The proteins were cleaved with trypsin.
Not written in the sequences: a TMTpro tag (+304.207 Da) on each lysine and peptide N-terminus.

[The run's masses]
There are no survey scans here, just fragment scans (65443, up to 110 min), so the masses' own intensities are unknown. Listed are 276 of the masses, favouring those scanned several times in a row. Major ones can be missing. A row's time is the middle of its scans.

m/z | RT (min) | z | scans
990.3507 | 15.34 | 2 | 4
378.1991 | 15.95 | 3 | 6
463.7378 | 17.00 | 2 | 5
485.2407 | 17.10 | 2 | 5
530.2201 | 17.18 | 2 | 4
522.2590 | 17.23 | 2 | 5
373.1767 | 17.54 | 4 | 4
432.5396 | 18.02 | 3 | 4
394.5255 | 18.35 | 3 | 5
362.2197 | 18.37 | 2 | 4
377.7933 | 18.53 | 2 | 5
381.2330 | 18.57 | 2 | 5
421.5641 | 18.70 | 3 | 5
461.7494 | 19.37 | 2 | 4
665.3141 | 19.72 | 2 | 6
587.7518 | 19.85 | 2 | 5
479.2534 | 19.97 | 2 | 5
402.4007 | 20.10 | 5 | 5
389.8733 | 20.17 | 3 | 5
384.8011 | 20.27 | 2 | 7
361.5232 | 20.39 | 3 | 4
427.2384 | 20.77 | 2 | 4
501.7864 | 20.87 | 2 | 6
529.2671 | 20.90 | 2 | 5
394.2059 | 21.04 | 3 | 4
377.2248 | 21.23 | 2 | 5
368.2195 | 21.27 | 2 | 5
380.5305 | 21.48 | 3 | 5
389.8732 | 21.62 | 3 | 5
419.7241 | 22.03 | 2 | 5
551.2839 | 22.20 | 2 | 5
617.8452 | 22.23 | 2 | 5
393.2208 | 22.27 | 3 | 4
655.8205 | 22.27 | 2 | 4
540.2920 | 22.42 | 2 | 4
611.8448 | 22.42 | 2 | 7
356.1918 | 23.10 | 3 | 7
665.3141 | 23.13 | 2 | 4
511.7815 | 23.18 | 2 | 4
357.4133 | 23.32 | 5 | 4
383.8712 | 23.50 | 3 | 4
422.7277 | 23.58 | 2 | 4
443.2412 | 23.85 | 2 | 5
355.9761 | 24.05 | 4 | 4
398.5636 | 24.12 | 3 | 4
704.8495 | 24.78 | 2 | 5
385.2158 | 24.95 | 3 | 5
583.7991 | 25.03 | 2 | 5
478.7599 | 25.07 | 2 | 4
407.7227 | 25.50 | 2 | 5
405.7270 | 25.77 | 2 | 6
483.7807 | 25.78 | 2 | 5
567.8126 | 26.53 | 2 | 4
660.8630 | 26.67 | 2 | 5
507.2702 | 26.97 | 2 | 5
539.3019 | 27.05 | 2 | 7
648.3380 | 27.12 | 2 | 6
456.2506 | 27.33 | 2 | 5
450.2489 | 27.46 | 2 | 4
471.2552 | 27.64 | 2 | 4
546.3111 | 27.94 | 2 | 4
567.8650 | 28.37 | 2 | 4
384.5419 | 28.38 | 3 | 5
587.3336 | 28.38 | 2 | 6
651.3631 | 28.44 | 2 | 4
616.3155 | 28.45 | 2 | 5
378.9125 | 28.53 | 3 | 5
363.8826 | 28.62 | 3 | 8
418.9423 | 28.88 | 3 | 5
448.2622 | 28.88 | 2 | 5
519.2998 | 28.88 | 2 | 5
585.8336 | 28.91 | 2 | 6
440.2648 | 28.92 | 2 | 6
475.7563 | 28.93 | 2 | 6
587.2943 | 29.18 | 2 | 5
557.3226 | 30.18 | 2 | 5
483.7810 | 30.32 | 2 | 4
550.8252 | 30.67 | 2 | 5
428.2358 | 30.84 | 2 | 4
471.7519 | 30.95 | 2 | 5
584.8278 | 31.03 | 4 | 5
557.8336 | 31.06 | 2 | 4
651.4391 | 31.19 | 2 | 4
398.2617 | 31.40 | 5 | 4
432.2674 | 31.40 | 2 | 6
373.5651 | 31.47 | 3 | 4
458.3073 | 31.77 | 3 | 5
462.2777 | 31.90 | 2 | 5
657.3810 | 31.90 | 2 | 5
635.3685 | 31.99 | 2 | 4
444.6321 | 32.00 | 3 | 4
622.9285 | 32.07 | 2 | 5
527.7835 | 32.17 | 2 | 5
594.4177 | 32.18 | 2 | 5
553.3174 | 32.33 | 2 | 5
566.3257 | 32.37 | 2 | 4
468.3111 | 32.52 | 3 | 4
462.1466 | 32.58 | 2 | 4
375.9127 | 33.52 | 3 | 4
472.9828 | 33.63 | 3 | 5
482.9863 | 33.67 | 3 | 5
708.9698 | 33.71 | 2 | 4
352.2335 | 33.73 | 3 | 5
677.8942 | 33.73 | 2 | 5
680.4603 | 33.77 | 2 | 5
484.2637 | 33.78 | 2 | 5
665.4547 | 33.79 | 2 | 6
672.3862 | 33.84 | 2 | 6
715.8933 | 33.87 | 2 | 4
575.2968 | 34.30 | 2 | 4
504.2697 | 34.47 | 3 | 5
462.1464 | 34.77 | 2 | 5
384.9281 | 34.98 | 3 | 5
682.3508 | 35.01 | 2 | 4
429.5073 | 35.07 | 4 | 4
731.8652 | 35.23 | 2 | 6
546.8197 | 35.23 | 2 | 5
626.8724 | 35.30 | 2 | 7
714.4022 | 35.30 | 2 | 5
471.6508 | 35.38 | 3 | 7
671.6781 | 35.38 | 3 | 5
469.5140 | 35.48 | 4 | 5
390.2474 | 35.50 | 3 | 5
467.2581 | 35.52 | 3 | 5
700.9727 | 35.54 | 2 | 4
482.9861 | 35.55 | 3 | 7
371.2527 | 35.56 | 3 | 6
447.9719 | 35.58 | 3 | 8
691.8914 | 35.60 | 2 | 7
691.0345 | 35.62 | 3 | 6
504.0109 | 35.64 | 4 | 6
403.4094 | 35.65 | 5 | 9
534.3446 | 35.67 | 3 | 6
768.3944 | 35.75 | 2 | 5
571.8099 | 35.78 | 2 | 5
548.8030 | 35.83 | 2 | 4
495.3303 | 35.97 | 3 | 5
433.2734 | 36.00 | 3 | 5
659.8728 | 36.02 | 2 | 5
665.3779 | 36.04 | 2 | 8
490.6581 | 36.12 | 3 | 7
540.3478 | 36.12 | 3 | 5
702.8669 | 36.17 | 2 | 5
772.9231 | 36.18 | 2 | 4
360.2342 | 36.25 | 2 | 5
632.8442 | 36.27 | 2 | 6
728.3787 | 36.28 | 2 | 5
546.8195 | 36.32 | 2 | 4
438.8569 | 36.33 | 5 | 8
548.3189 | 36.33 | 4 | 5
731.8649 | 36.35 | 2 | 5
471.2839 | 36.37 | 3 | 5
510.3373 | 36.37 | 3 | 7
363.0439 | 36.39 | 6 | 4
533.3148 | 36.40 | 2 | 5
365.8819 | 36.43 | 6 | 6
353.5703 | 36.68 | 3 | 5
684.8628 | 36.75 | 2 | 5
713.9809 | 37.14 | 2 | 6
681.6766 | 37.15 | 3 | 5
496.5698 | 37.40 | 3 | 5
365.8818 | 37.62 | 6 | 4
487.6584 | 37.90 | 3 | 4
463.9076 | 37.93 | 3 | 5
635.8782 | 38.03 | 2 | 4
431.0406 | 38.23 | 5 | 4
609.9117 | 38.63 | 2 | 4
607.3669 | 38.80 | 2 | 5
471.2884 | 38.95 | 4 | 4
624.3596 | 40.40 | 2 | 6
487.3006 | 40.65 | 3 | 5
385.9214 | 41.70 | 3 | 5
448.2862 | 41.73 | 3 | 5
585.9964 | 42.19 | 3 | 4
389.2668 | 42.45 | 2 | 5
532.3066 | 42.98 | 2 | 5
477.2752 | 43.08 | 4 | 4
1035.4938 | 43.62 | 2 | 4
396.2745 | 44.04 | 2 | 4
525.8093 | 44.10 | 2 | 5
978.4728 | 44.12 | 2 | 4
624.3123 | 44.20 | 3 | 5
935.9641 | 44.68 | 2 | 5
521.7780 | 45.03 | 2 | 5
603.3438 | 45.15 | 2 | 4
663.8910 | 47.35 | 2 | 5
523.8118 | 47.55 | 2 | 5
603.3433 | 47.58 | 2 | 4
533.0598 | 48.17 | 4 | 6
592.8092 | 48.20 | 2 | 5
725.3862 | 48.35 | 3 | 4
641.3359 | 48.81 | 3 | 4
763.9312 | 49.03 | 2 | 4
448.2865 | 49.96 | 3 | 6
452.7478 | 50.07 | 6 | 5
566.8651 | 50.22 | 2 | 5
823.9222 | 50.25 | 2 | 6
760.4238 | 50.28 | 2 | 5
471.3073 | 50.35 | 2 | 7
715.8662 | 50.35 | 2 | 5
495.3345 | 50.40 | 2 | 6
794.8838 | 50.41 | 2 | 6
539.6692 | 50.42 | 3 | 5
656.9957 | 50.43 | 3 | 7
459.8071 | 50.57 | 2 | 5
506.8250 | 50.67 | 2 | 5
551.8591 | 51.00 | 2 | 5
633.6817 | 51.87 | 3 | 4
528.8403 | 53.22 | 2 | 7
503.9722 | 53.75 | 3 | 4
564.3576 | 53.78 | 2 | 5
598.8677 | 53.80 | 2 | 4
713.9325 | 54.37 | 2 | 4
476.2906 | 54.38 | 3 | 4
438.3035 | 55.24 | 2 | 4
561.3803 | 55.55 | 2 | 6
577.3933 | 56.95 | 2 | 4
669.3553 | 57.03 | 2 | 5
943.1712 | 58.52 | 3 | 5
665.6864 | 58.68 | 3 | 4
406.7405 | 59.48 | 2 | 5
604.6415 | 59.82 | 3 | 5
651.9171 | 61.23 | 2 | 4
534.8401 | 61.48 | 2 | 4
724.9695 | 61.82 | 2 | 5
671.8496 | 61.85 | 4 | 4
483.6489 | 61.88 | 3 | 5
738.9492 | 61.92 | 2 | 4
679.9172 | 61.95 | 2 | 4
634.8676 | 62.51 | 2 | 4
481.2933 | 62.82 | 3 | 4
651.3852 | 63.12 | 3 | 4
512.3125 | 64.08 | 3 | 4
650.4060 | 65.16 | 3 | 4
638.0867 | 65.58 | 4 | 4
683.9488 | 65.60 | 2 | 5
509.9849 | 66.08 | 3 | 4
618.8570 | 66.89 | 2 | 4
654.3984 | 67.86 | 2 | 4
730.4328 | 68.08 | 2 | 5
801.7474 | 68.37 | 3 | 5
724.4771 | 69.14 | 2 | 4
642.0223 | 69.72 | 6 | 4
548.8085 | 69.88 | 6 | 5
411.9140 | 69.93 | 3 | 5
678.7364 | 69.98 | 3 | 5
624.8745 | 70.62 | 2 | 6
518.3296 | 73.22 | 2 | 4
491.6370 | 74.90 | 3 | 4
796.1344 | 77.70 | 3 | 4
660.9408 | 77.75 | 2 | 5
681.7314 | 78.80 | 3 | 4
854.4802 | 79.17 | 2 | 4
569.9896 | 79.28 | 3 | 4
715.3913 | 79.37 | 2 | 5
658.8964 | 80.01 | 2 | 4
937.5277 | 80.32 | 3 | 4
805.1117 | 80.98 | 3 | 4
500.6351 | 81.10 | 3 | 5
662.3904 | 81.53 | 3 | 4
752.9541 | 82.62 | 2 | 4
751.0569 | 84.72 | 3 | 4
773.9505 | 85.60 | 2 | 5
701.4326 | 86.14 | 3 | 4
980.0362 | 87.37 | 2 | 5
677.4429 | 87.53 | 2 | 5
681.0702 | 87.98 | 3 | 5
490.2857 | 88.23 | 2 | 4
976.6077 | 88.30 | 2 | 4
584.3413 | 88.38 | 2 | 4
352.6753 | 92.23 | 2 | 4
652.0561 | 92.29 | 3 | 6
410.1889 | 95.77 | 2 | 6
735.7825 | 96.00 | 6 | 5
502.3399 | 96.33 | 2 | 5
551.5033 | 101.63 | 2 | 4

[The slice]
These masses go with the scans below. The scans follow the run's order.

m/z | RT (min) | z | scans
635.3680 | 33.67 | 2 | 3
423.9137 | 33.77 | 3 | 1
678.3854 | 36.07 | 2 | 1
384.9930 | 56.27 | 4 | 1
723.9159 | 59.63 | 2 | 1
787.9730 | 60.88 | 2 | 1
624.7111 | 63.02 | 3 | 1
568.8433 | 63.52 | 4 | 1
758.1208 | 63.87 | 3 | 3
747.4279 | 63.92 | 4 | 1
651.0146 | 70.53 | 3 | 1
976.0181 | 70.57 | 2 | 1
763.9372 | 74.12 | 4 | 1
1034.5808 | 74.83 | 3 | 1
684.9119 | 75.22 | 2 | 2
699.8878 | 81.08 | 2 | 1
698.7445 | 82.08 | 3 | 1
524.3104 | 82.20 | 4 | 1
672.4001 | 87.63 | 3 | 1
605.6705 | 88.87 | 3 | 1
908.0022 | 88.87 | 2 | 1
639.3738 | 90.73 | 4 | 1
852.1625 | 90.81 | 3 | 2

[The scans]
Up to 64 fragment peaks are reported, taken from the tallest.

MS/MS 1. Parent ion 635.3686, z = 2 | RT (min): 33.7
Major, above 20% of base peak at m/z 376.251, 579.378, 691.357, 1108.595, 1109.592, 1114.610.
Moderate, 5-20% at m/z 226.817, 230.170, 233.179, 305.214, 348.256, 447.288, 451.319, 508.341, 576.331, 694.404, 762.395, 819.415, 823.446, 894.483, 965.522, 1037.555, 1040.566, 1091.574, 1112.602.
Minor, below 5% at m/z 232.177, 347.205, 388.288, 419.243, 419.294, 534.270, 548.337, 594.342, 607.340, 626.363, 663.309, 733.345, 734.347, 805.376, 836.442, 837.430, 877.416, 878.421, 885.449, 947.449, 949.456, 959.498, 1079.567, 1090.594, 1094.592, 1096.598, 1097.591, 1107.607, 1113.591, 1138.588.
Call: AAEDAGK (prob. 0.99)
Assigned peaks:
b4 691.357
y3 579.378
b1 376.251
y6 894.483
y2 508.341
y4 694.404
b5 762.395
b3 576.331
b2 447.288
intact tag 305.214
y1 451.319
y5 823.446
b6 819.415
a1 348.256
precursor-H2O++ 626.363
a3 548.337
a2 419.294

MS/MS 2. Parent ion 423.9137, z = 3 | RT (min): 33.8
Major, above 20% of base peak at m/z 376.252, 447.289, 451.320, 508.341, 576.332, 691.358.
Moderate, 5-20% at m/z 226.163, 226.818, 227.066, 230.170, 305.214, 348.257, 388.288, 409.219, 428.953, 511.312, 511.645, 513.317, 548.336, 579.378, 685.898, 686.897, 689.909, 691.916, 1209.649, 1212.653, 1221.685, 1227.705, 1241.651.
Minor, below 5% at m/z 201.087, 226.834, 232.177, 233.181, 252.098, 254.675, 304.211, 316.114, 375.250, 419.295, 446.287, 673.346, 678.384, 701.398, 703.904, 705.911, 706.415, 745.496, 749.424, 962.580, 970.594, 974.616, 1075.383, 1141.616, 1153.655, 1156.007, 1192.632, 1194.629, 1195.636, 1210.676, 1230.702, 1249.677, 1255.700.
The same neutral mass as scan 1, at another charge and at about the same time. Shared peaks include that scan's b1, b2, b3, b4, y1, y2 and y3.
Call: AAEDAGK (prob. 0.95)
Assigned peaks:
y2 508.341
b4 691.358
b2 447.289
b1 376.252
y1 451.320
b3 576.332
intact tag 305.214
y3 579.378
a1 348.257
a3 548.336
y1++ 226.163
b4-H2O 673.346
a2 419.295
int. AED 316.114
int. AE 201.087
y2++ 254.675

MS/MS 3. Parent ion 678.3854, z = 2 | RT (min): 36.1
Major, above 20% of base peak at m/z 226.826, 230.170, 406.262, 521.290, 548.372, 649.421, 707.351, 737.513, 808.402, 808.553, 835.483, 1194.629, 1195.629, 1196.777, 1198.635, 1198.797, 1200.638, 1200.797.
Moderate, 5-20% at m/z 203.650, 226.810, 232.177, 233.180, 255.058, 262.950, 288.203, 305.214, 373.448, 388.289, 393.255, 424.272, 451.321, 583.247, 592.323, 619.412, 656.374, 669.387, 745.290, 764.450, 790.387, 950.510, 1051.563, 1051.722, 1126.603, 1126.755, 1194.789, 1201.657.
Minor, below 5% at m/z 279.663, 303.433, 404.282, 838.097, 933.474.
Call: TN[Deamidated]ADTPK (prob. 0.99)
Assigned peaks:
y2 548.372
b2 521.290
y5 835.483
b4 707.351
y3 649.421
b1 406.262
b5 808.402
y1 451.321
intact tag 305.214
y6 950.510
b3 592.323
precursor-H2O++ 669.387
b5-H2O 790.387
y4 764.450

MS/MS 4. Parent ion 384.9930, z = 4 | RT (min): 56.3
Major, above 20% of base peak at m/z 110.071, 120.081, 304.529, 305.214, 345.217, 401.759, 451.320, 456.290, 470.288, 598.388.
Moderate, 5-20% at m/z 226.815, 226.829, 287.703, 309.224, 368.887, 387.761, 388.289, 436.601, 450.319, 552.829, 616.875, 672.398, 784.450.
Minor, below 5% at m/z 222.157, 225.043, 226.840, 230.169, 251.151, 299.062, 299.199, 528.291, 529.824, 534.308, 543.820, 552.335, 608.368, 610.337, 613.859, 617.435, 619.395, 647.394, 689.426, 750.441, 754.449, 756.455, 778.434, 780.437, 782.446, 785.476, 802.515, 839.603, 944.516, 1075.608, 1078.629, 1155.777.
Call: IRDLHFK (prob. 0.99)
Assigned peaks:
b3++ 345.217
y1 451.320
Imm-F 120.081
b5++ 470.288
Imm-H 110.071
b4++ 401.759
y2 598.388
intact tag 305.214
b2++ 287.703
b3-NH3 672.398
b4-NH3 785.476
b3 689.426
b4 802.515
int. LH 251.151
b6++ 543.820

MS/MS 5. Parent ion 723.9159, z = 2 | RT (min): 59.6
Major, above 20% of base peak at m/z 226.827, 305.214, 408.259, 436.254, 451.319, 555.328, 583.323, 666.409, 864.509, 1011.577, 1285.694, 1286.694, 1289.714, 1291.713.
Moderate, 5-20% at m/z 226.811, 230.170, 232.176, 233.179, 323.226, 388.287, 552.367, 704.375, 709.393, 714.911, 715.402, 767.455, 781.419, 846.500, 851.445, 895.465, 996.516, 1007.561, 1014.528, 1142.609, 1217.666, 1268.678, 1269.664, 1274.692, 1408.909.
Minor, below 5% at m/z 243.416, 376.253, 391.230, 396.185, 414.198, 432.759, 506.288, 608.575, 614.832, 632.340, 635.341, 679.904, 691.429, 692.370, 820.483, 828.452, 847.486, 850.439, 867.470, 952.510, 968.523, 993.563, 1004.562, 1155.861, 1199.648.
Call: MFPTNTK (prob. 0.99)
Assigned peaks:
y5 864.509
b1 436.254
b2 583.323
y6 1011.577
intact tag 305.214
y1 451.319
a1 408.259
a2 555.328
y3 666.409
y2 552.367
b5 895.465
y4 767.455
precursor-H2O++ 714.911
b4 781.419
precursor-NH3++ 715.402
y5-H2O 846.500
b6 996.516
int. PTNT 414.198
y5++ 432.759
a5 867.470
y5-NH3 847.486
y6-H2O 993.563
a6 968.523
y6++ 506.288

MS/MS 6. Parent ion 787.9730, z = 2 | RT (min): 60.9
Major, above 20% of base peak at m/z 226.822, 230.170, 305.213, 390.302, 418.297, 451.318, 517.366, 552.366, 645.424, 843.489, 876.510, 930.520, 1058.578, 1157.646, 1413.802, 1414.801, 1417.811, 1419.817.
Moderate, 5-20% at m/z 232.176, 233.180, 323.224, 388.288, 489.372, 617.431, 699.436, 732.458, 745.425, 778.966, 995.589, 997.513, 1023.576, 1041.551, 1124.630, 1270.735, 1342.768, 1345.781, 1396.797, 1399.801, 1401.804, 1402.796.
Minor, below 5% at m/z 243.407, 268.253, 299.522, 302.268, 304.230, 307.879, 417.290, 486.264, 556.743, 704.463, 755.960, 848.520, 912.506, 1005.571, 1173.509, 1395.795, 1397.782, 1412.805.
Call: LVQSGSFTK (prob. 0.99)
Assigned peaks:
b1 418.297
b2 517.366
y8 1157.646
y6 930.520
b3 645.424
y7 1058.578
y1 451.318
intact tag 305.213
a1 390.302
y5 843.489
b6 876.510
y2 552.366
y3 699.436
y7-NH3 1041.551
b4 732.458
b7 1023.576
b8 1124.630
precursor-H2O++ 778.966
a2 489.372
a3 617.431
a7 995.589
y6-H2O 912.506
b7-H2O 1005.571
a4 704.463
a6 848.520

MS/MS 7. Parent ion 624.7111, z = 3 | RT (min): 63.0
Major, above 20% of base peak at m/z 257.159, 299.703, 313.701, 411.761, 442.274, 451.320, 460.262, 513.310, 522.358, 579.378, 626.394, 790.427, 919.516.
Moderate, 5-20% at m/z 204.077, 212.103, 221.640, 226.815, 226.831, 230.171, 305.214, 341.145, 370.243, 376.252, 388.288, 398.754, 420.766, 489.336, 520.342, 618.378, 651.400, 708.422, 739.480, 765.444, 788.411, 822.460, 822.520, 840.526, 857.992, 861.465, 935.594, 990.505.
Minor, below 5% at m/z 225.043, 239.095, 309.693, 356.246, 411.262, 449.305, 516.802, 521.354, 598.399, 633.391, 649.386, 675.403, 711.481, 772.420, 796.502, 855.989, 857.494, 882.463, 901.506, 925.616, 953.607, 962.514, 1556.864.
Call: HALLTLPGGEGAK (prob. 0.99)
Assigned peaks:
b5-H2O++ 411.761
y7 919.516
y1 451.320
b3++ 313.701
b2 513.310
y7++ 460.262
b3 626.394
y2 522.358
y3 579.378
b2++ 257.159
b1 442.274
b4++ 370.243
b4 739.480
y6 822.460
b5++ 420.766
b5-H2O 822.520
b5 840.526
y5 765.444
int. PGGE 341.145
intact tag 305.214
b1++ 221.640
int. PGG 212.103
y4 708.422
b6-H2O 935.594
b6 953.607
a3 598.399
y7-H2O 901.506
a4 711.481
a6 925.616
y8++ 516.802

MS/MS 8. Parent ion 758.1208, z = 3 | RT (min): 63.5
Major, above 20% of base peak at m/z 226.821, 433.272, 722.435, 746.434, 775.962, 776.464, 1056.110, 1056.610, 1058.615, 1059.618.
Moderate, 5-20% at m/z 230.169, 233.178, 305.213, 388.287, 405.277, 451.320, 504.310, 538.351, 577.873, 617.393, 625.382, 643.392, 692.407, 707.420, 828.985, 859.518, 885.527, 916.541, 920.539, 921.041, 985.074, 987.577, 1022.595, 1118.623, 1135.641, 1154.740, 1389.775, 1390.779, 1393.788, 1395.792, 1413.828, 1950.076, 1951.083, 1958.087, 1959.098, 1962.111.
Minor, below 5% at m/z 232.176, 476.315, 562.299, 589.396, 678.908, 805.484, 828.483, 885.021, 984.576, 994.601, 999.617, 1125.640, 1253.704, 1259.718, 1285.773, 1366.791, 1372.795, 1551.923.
Call: QALELGAMKPSSK (prob. 0.99)
Assigned peaks:
y4 722.435
b9++ M+1 776.464
b9++ 775.962
b4 746.434
b1 433.272
b2 504.310
intact tag 305.213
b3 617.393
b5 859.518
b7 987.577
b6 916.541
b8 1118.623
y12++ M+1 921.041
y1 451.320
y8++ 707.420
y5++ 577.873
y5 1154.740
y2 538.351
y6++ 643.392
y12++ 920.539
y8 1413.828
int. GAMK 692.407
y11++ M+1 885.527
y3 625.382
a1 405.277
y11++ 885.021
y7++ 678.908
a2 476.315
a3 589.396
y6 1285.773
y10++ 828.483

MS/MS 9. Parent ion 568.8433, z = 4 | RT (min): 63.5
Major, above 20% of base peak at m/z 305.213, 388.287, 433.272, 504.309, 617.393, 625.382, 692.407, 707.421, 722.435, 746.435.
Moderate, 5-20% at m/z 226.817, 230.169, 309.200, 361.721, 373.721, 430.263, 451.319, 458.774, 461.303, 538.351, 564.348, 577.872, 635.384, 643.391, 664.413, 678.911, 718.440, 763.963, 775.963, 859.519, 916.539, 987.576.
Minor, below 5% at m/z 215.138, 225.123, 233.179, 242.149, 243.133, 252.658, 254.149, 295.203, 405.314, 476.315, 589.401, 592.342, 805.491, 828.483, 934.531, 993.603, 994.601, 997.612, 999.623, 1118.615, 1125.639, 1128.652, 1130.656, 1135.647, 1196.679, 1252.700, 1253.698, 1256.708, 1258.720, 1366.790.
Same neutral mass as scan 8, in a different charge state and at about the same time. The peaks in common include that scan's y2, y3, y4, y5++, y6++, y7++, y8++ and y10++.
Call: QALELGAMKPSSK (prob. 0.99)
Assigned peaks:
b4 746.435
y4 722.435
b2 504.309
b3 617.393
intact tag 305.213
b1 433.272
int. GAMK 692.407
y8++ 707.421
y3 625.382
y5++ 577.872
y4++ 361.721
y2 538.351
int. MK 564.348
y6++ 643.391
b7 987.576
b6 916.539
y1 451.319
int. AMK 635.384
b9++ 775.963
a4 718.440
b5 859.519
y7++ 678.911
y9++ 763.963
a2 476.315
a3 589.401
int. LE 243.133
int. LGA 242.149
y10++ 828.483
int. LE-H2O 225.123
int. LE-CO 215.138
b8 1118.615

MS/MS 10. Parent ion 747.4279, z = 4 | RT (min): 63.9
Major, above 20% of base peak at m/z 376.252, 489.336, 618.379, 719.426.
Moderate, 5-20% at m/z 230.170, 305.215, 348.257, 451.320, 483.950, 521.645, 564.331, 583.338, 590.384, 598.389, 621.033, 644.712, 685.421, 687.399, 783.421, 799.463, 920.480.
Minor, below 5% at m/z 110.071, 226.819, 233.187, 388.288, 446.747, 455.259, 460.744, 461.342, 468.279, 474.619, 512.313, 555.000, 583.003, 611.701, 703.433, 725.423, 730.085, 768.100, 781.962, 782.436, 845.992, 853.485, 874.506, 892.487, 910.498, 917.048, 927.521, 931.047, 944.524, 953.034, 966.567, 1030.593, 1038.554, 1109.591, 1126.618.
Call: YLSDHPKLQGIAQQNSFK (prob. 0.99)
Assigned peaks:
y1 451.320
b4 783.421
b10+++ 583.338
y3 685.421
y2 598.389
b11+++ 621.033
y4 799.463
b12+++ 644.712
b9+++ 564.331
intact tag 305.215
b7+++ 483.950
b13+++ 687.399
b8+++ 521.645
b5 920.480
b10++ 874.506
b5++ 460.744
b11++ 931.047
b7++ 725.423
y5 927.521
b14+++ 730.085
Imm-H 110.071
y4-NH3 782.436
b9++ 845.992
b15+++ 768.100
y5-NH3 910.498
b12++ 966.567
b8++ 781.962
a5 892.487
b1 468.279
b13++ 1030.593
y7-NH3 1109.591
y7 1126.618
y6-NH3 1038.554
y5-H2O++ 455.259

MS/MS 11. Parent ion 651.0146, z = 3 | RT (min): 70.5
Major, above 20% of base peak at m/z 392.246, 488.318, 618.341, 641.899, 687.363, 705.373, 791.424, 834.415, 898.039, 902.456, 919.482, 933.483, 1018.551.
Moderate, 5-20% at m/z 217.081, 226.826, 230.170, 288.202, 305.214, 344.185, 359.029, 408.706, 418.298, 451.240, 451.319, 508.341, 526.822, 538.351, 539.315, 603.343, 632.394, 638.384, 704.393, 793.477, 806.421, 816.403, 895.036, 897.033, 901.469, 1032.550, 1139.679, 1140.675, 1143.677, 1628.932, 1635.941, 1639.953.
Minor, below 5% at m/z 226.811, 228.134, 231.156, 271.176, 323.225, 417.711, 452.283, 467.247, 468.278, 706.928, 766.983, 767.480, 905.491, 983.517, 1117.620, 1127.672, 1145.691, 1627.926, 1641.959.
Call: SPESEVVQSTDSILR (prob. 0.99)
Assigned peaks:
b5 834.415
y7 791.424
y8 919.482
b6 933.483
b3 618.341
y9 1018.551
b1 392.246
y4 488.318
b4-H2O 687.363
y8-NH3 902.456
b4 705.373
y6 704.393
y5 603.343
y8-H2O 901.469
a5 806.421
intact tag 305.214
y6-NH3++ 344.185
b7 1032.550
y8-H2O++ 451.240
b5-H2O 816.403
int. ES 217.081
y2 288.202
int. VQ 228.134
a6 905.491
y10 1117.620
y2-NH3 271.176

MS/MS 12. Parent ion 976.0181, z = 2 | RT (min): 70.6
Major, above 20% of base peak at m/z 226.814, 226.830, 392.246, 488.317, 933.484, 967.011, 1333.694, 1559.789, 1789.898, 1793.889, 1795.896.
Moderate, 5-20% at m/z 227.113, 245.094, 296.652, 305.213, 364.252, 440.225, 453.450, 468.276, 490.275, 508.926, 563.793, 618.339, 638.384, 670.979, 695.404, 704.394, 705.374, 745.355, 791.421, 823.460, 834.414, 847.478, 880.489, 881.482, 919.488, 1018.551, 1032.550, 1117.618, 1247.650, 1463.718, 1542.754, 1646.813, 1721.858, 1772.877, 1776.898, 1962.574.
Same neutral mass as scan 11, at another charge and at about the same time. Recurring here: scan 11's b6, b7, y4, y6, y7, y8, y9 and y10.
Call: SPESEVVQSTDSILR (prob. 0.99)
Assigned peaks:
b1 392.246
y14 1559.789
y4 488.317
y12 1333.694
precursor-H2O++ 967.011
b6 933.484
b13-NH3 1646.813
b5 834.414
y9 1018.551
intact tag 305.213
b7 1032.550
y7 791.421
a1 364.252
y10 1117.618
b9 1247.650
b14 1776.898
y14-NH3 1542.754
b11 1463.718
y8 919.488
b4 705.374
b3 618.339
y6 704.394
Further peaks fit a co-eluting peptide: YAVGQGPM[Oxidation]WVVVNAH (2+, m/z 974.51): y2 227.113, y4 440.225, b3 638.384, b4 695.404, b5 823.460, b6 880.489

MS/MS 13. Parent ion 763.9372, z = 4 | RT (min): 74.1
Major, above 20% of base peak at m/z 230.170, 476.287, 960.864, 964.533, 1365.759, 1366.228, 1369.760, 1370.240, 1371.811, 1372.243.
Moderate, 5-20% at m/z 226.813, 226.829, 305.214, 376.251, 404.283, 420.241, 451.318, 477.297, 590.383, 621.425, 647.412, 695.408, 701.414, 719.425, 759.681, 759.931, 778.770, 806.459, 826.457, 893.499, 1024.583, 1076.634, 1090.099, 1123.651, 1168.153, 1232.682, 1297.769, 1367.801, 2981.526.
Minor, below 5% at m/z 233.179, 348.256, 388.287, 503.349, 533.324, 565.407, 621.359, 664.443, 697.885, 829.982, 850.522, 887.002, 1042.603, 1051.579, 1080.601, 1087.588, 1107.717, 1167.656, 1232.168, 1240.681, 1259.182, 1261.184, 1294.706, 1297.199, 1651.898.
Call: ATIESYKGSINSLETWGKR (prob. 0.99)
Assigned peaks:
y5++ 476.287
b7++ 701.414
b4 719.425
b1 376.251
precursor-NH3++++ 759.681
precursor-NH3++++ M+1 759.931
y12++ 826.457
intact tag 305.214
y15+++ 778.770
b2 477.297
y3-NH3 647.412
b3 590.383
y15++ M+1 1168.153
y13+++ 695.408
b5 806.459
b14++ 1051.579
y12 1651.898
b10++ 829.982
y4 850.522
a1 348.256
y9++ 697.885
y6 1080.601
y15++ 1167.656
b11++ 887.002
y3 664.443
y13++ 1042.603
y16++ 1232.168

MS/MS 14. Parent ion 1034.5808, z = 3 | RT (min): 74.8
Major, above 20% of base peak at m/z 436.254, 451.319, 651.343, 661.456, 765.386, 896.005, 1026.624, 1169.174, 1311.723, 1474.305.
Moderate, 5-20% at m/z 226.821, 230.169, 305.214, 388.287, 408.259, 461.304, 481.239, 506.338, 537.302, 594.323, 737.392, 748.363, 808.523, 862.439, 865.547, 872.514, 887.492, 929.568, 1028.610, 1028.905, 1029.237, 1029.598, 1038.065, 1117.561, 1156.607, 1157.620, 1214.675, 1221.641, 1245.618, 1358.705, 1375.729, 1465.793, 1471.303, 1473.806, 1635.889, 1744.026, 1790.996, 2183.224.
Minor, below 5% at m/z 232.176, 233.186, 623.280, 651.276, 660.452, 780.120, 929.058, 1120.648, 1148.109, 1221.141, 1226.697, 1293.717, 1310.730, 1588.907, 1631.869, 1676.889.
Call: MTNNPPSAQIKPGEYGFPLK (prob. 0.99)
Assigned peaks:
y3 661.456
b4 765.386
y9 1311.723
b11++ 896.005
y1 451.319
b1 436.254
y16++ 1169.174
b3 651.343
intact tag 305.214
y6 1028.610
y5 865.547
precursor-NH3+++ M+1 1029.237
a4 737.392
y10++ 872.514
b2 537.302
b5 862.439
b9 1245.618
y4 808.523
b10 1358.705
b11-NH3++ 887.492
b17++ M+1 1221.641
int. PSAQIK 929.568
b8 1117.561
precursor-NH3+++ 1028.905
int. PPSAQ 481.239
a1 408.259
b11 1790.996
b4-NH3 748.363
int. PPSAQI 594.323
y8 1214.675
y10 1744.026
y15++ 1120.648
b17++ 1221.141
y11++ 929.058
int. PGEYGF 651.276
y9-H2O 1293.717

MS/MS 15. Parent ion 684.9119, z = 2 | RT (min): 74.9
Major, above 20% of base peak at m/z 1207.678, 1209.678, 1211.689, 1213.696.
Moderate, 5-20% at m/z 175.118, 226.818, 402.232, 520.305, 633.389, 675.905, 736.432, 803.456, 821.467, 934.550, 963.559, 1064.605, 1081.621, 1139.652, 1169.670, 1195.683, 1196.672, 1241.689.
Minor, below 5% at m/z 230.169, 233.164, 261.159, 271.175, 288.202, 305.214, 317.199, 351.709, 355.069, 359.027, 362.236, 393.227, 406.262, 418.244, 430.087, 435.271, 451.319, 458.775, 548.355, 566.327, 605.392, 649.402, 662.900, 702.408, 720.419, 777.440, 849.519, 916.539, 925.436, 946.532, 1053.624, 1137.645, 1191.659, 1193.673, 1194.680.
Call: TNISTIFIR (prob. 0.99)
Assigned peaks:
b5 821.467
y1 175.118
b6 934.550
y8 963.559
b2 520.305
b5-H2O 803.456
b3 633.389
precursor-H2O++ 675.905
b7 1081.621
y6 736.432
y3-NH3 418.244
b1 406.262
b4 720.419
y3 435.271
intact tag 305.214
y7 849.519
y2-NH3 271.175
b6-H2O 916.539
b4-H2O 702.408
y5 649.402
a3 605.392
y4 548.355
y2 288.202
y8-NH3 946.532
a7 1053.624

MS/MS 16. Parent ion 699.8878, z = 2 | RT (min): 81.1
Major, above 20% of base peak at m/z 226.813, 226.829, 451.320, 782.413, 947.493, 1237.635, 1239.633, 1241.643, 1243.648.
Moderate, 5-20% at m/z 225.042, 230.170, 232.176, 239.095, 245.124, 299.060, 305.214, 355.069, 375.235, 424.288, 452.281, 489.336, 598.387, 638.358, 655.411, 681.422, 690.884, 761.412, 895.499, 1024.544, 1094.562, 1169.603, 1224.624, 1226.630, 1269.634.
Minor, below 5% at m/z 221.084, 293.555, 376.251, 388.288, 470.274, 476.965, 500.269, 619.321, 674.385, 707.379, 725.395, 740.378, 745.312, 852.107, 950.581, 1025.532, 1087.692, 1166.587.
Call: FWSGIELSR (prob. 0.99)
Assigned peaks:
b4 782.413
y8 947.493
b1 452.281
y3 375.235
intact tag 305.214
b6 1024.544
b5 895.499
y7 761.412
a1 424.288
b2 638.358
precursor-H2O++ 690.884
y2-NH3 245.124
y6 674.385
b3 725.395
b3-H2O 707.379

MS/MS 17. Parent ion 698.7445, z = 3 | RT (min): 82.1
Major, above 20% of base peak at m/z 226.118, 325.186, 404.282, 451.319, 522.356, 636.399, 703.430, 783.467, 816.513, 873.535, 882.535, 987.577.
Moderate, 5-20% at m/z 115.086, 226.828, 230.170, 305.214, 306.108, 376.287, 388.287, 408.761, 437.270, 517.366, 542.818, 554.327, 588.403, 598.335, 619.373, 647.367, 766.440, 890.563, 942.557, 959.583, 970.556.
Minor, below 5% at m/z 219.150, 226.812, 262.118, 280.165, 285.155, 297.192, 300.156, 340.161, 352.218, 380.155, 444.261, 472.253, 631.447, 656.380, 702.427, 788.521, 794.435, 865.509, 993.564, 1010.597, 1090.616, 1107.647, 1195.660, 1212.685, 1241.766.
Call: VLADIGNPQVFNAK (prob. 0.99)
Assigned peaks:
b4 703.430
b7 987.577
int. PQ 226.118
y4 783.467
y1 451.319
y3 636.399
y2 522.356
b6 873.535
b1 404.282
y5 882.535
b5 816.513
int. PQV 325.186
b3 588.403
b2 517.366
a7 959.583
intact tag 305.214
y4-NH3 766.440
y3-NH3 619.373
y7++ 554.327
a1 376.287
b7-NH3 970.556
y6-NH3 993.564
y7 1107.647
y5-NH3 865.509
a5 788.521
int. NPQ 340.161
int. FN 262.118
int. IGN 285.155
y6 1010.597
int. PQVF 472.253
int. LAD 300.156
b9 1212.685
y7-NH3 1090.616
b9-NH3 1195.660

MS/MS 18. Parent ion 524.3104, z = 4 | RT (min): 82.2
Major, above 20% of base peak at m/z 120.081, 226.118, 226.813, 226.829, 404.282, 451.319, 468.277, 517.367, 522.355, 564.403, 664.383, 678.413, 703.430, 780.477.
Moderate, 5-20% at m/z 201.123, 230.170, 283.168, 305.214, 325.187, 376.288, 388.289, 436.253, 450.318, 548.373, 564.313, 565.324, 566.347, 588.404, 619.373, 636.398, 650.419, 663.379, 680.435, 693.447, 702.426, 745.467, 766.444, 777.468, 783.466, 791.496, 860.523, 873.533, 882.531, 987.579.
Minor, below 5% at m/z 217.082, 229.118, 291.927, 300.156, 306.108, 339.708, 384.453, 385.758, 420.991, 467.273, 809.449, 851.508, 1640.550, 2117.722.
Same neutral mass as scan 17, at another charge and at about the same time. Recurring here: that scan's b4, b6, b7, y1, y2, y3, y4 and y5.
Call: VLADIGNPQVFNAK (prob. 0.99)
Assigned peaks:
y1 451.319
b4 703.430
b1 404.282
b2 517.367
int. PQ 226.118
y2 522.355
Imm-F 120.081
y3 636.398
y4 783.466
b7 987.579
intact tag 305.214
int. PQV 325.187
b3 588.404
b6 873.533
a1 376.288
y3-NH3 619.373
int. DI-CO 201.123
y4-NH3 766.444
y5 882.531
int. DI 229.118
int. LAD 300.156

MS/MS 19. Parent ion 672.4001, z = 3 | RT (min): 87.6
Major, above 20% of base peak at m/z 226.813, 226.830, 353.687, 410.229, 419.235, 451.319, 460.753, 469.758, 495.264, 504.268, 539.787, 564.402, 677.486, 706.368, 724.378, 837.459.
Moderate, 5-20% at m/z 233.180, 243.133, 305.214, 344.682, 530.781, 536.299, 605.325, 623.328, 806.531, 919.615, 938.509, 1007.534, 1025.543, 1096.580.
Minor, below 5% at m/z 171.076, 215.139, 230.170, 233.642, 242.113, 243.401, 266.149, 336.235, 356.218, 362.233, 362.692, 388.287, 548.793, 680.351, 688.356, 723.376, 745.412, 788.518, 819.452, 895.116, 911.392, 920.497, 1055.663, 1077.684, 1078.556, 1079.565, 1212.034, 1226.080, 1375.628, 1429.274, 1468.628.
Call: GSSSTLTSALELLK (prob. 0.99)
Assigned peaks:
y1 451.319
y2 564.402
b5 724.378
y3 677.486
b6 837.459
b5-H2O 706.368
y4 806.531
int. LE 243.133
y5 919.615
b9 1096.580
b7 938.509
intact tag 305.214
b8-H2O 1007.534
b4 623.328
b4-H2O 605.325
b8 1025.543
b3 536.299
int. TL 215.139
b6-H2O 819.452
y4-H2O 788.518
b7-H2O 920.497
y7 1077.684
b9-H2O 1078.556
int. LEL 356.218
b1 362.233

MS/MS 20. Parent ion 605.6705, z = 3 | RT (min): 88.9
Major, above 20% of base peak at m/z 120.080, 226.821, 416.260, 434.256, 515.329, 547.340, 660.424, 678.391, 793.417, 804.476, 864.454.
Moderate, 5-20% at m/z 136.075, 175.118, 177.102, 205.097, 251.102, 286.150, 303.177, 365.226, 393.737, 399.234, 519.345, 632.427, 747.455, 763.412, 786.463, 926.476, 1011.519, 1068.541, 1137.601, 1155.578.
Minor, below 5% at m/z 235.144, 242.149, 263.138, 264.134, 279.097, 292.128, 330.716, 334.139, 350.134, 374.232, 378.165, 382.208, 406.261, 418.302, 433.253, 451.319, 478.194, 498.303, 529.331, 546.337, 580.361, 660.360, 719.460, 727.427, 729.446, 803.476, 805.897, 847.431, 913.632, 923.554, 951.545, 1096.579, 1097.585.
Call: ELISGFADYVLQR (prob. 0.99)
Assigned peaks:
b2 547.340
b5 804.476
Imm-F 120.080
y5 678.391
b1 434.256
y6 793.417
y7 864.454
b3 660.424
y3 416.260
y4 515.329
y10 1155.578
Imm-Y 136.075
b4 747.455
b5-H2O 786.463
y2 303.177
y1 175.118
y9 1068.541
int. GF-CO 177.102
a2 519.345
b8 1137.601
a3 632.427
y8 1011.519
y3-NH3 399.234
y2-NH3 286.150
int. GF 205.097
int. DY-CO 251.102
a1 406.261
b6 951.545
int. DYV 378.165
int. FAD 334.139
int. ADY 350.134
b4-H2O 729.446
int. SGF 292.128
int. LQ 242.149
int. YV-CO 235.144
y4-NH3 498.303
int. DY 279.097
int. YV 263.138
a4 719.460
a6 923.554
b2-H2O 529.331
y7-NH3 847.431

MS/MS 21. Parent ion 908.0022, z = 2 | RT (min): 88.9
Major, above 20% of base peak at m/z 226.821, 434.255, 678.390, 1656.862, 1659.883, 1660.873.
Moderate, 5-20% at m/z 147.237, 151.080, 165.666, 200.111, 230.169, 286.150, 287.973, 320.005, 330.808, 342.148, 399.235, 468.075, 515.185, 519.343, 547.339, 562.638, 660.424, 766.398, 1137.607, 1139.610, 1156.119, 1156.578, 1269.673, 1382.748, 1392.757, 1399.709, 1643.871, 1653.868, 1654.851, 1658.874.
The same neutral mass as scan 20, in a different charge state and at about the same time. Recurring here: that scan's b1, b2, b3, b8 and y5.
Call: ELISGFADYVLQR (prob. 0.90)
Assigned peaks:
y5 678.390
b1 434.255
b3 660.424
b8 1137.607
a2 519.343
b2 547.339
y2-NH3 286.150
y3-NH3 399.235

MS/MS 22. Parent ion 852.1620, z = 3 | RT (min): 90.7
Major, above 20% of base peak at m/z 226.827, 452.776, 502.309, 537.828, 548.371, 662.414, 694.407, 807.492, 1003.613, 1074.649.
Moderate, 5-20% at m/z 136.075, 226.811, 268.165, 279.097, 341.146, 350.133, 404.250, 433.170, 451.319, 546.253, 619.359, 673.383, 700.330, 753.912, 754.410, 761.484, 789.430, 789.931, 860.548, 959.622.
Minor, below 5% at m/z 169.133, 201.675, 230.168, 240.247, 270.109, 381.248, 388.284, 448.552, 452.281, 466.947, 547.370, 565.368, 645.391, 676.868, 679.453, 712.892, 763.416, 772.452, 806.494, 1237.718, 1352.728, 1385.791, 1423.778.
Call: FLELPVAYDATAVVVNPK (prob. 0.99)
Assigned peaks:
y2 548.371
b4 807.492
b7 1074.649
b6 1003.613
b3 694.407
y3 662.414
y4 761.484
y1 451.319
int. PVAYD 546.253
y5 860.548
int. PVA 268.165
int. AYD 350.133
Imm-Y 136.075
y6 959.622
int. YD 279.097
b2 565.368
b8 1237.718
y3-NH3 645.391
y4++ 381.248
b9 1352.728
b10 1423.778
b1 452.281

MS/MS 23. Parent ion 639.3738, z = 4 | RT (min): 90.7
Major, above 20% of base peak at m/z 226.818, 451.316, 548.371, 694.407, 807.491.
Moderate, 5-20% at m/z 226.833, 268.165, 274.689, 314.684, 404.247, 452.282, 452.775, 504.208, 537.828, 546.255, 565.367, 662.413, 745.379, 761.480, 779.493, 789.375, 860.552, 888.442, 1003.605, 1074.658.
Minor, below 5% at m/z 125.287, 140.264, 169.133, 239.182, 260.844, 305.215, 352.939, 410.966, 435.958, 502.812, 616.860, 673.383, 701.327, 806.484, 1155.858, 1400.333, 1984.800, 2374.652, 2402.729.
The same neutral mass as scan 22, in a different charge state and at about the same time. The peaks in common include scan 22's b4, b6, b7, y1, y2, y3, y4 and y5.
Call: FLELPVAYDATAVVVNPK (prob. 0.99)
Assigned peaks:
y2 548.371
b3 694.407
b4 807.491
y1 451.316
y2++ 274.689
y3 662.413
b1 452.282
b2 565.367
y4 761.480
int. PVA 268.165
int. PVAYD 546.255
b6 1003.605
y5 860.552
b7 1074.658
a4 779.493
intact tag 305.215

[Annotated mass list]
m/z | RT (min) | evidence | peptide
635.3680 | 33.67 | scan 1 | AAEDAGK
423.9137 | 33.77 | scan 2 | AAEDAGK
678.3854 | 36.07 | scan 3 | TN[Deamidated]ADTPK
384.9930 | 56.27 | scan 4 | IRDLHFK
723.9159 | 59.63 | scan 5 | MFPTNTK
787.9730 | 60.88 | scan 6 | LVQSGSFTK
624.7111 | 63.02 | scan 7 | HALLTLPGGEGAK
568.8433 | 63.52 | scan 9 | QALELGAMKPSSK
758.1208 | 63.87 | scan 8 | QALELGAMKPSSK
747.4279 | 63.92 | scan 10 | YLSDHPKLQGIAQQNSFK
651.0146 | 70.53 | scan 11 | SPESEVVQSTDSILR
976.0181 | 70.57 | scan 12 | SPESEVVQSTDSILR
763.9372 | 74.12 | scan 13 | ATIESYKGSINSLETWGKR
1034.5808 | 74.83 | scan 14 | MTNNPPSAQIKPGEYGFPLK
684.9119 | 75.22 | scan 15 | TNISTIFIR
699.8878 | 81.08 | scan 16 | FWSGIELSR
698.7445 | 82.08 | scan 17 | VLADIGNPQVFNAK
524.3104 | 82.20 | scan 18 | VLADIGNPQVFNAK
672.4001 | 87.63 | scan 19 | GSSSTLTSALELLK
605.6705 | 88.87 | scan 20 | ELISGFADYVLQR
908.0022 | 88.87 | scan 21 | ELISGFADYVLQR
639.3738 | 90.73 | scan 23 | FLELPVAYDATAVVVNPK
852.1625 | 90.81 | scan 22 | FLELPVAYDATAVVVNPK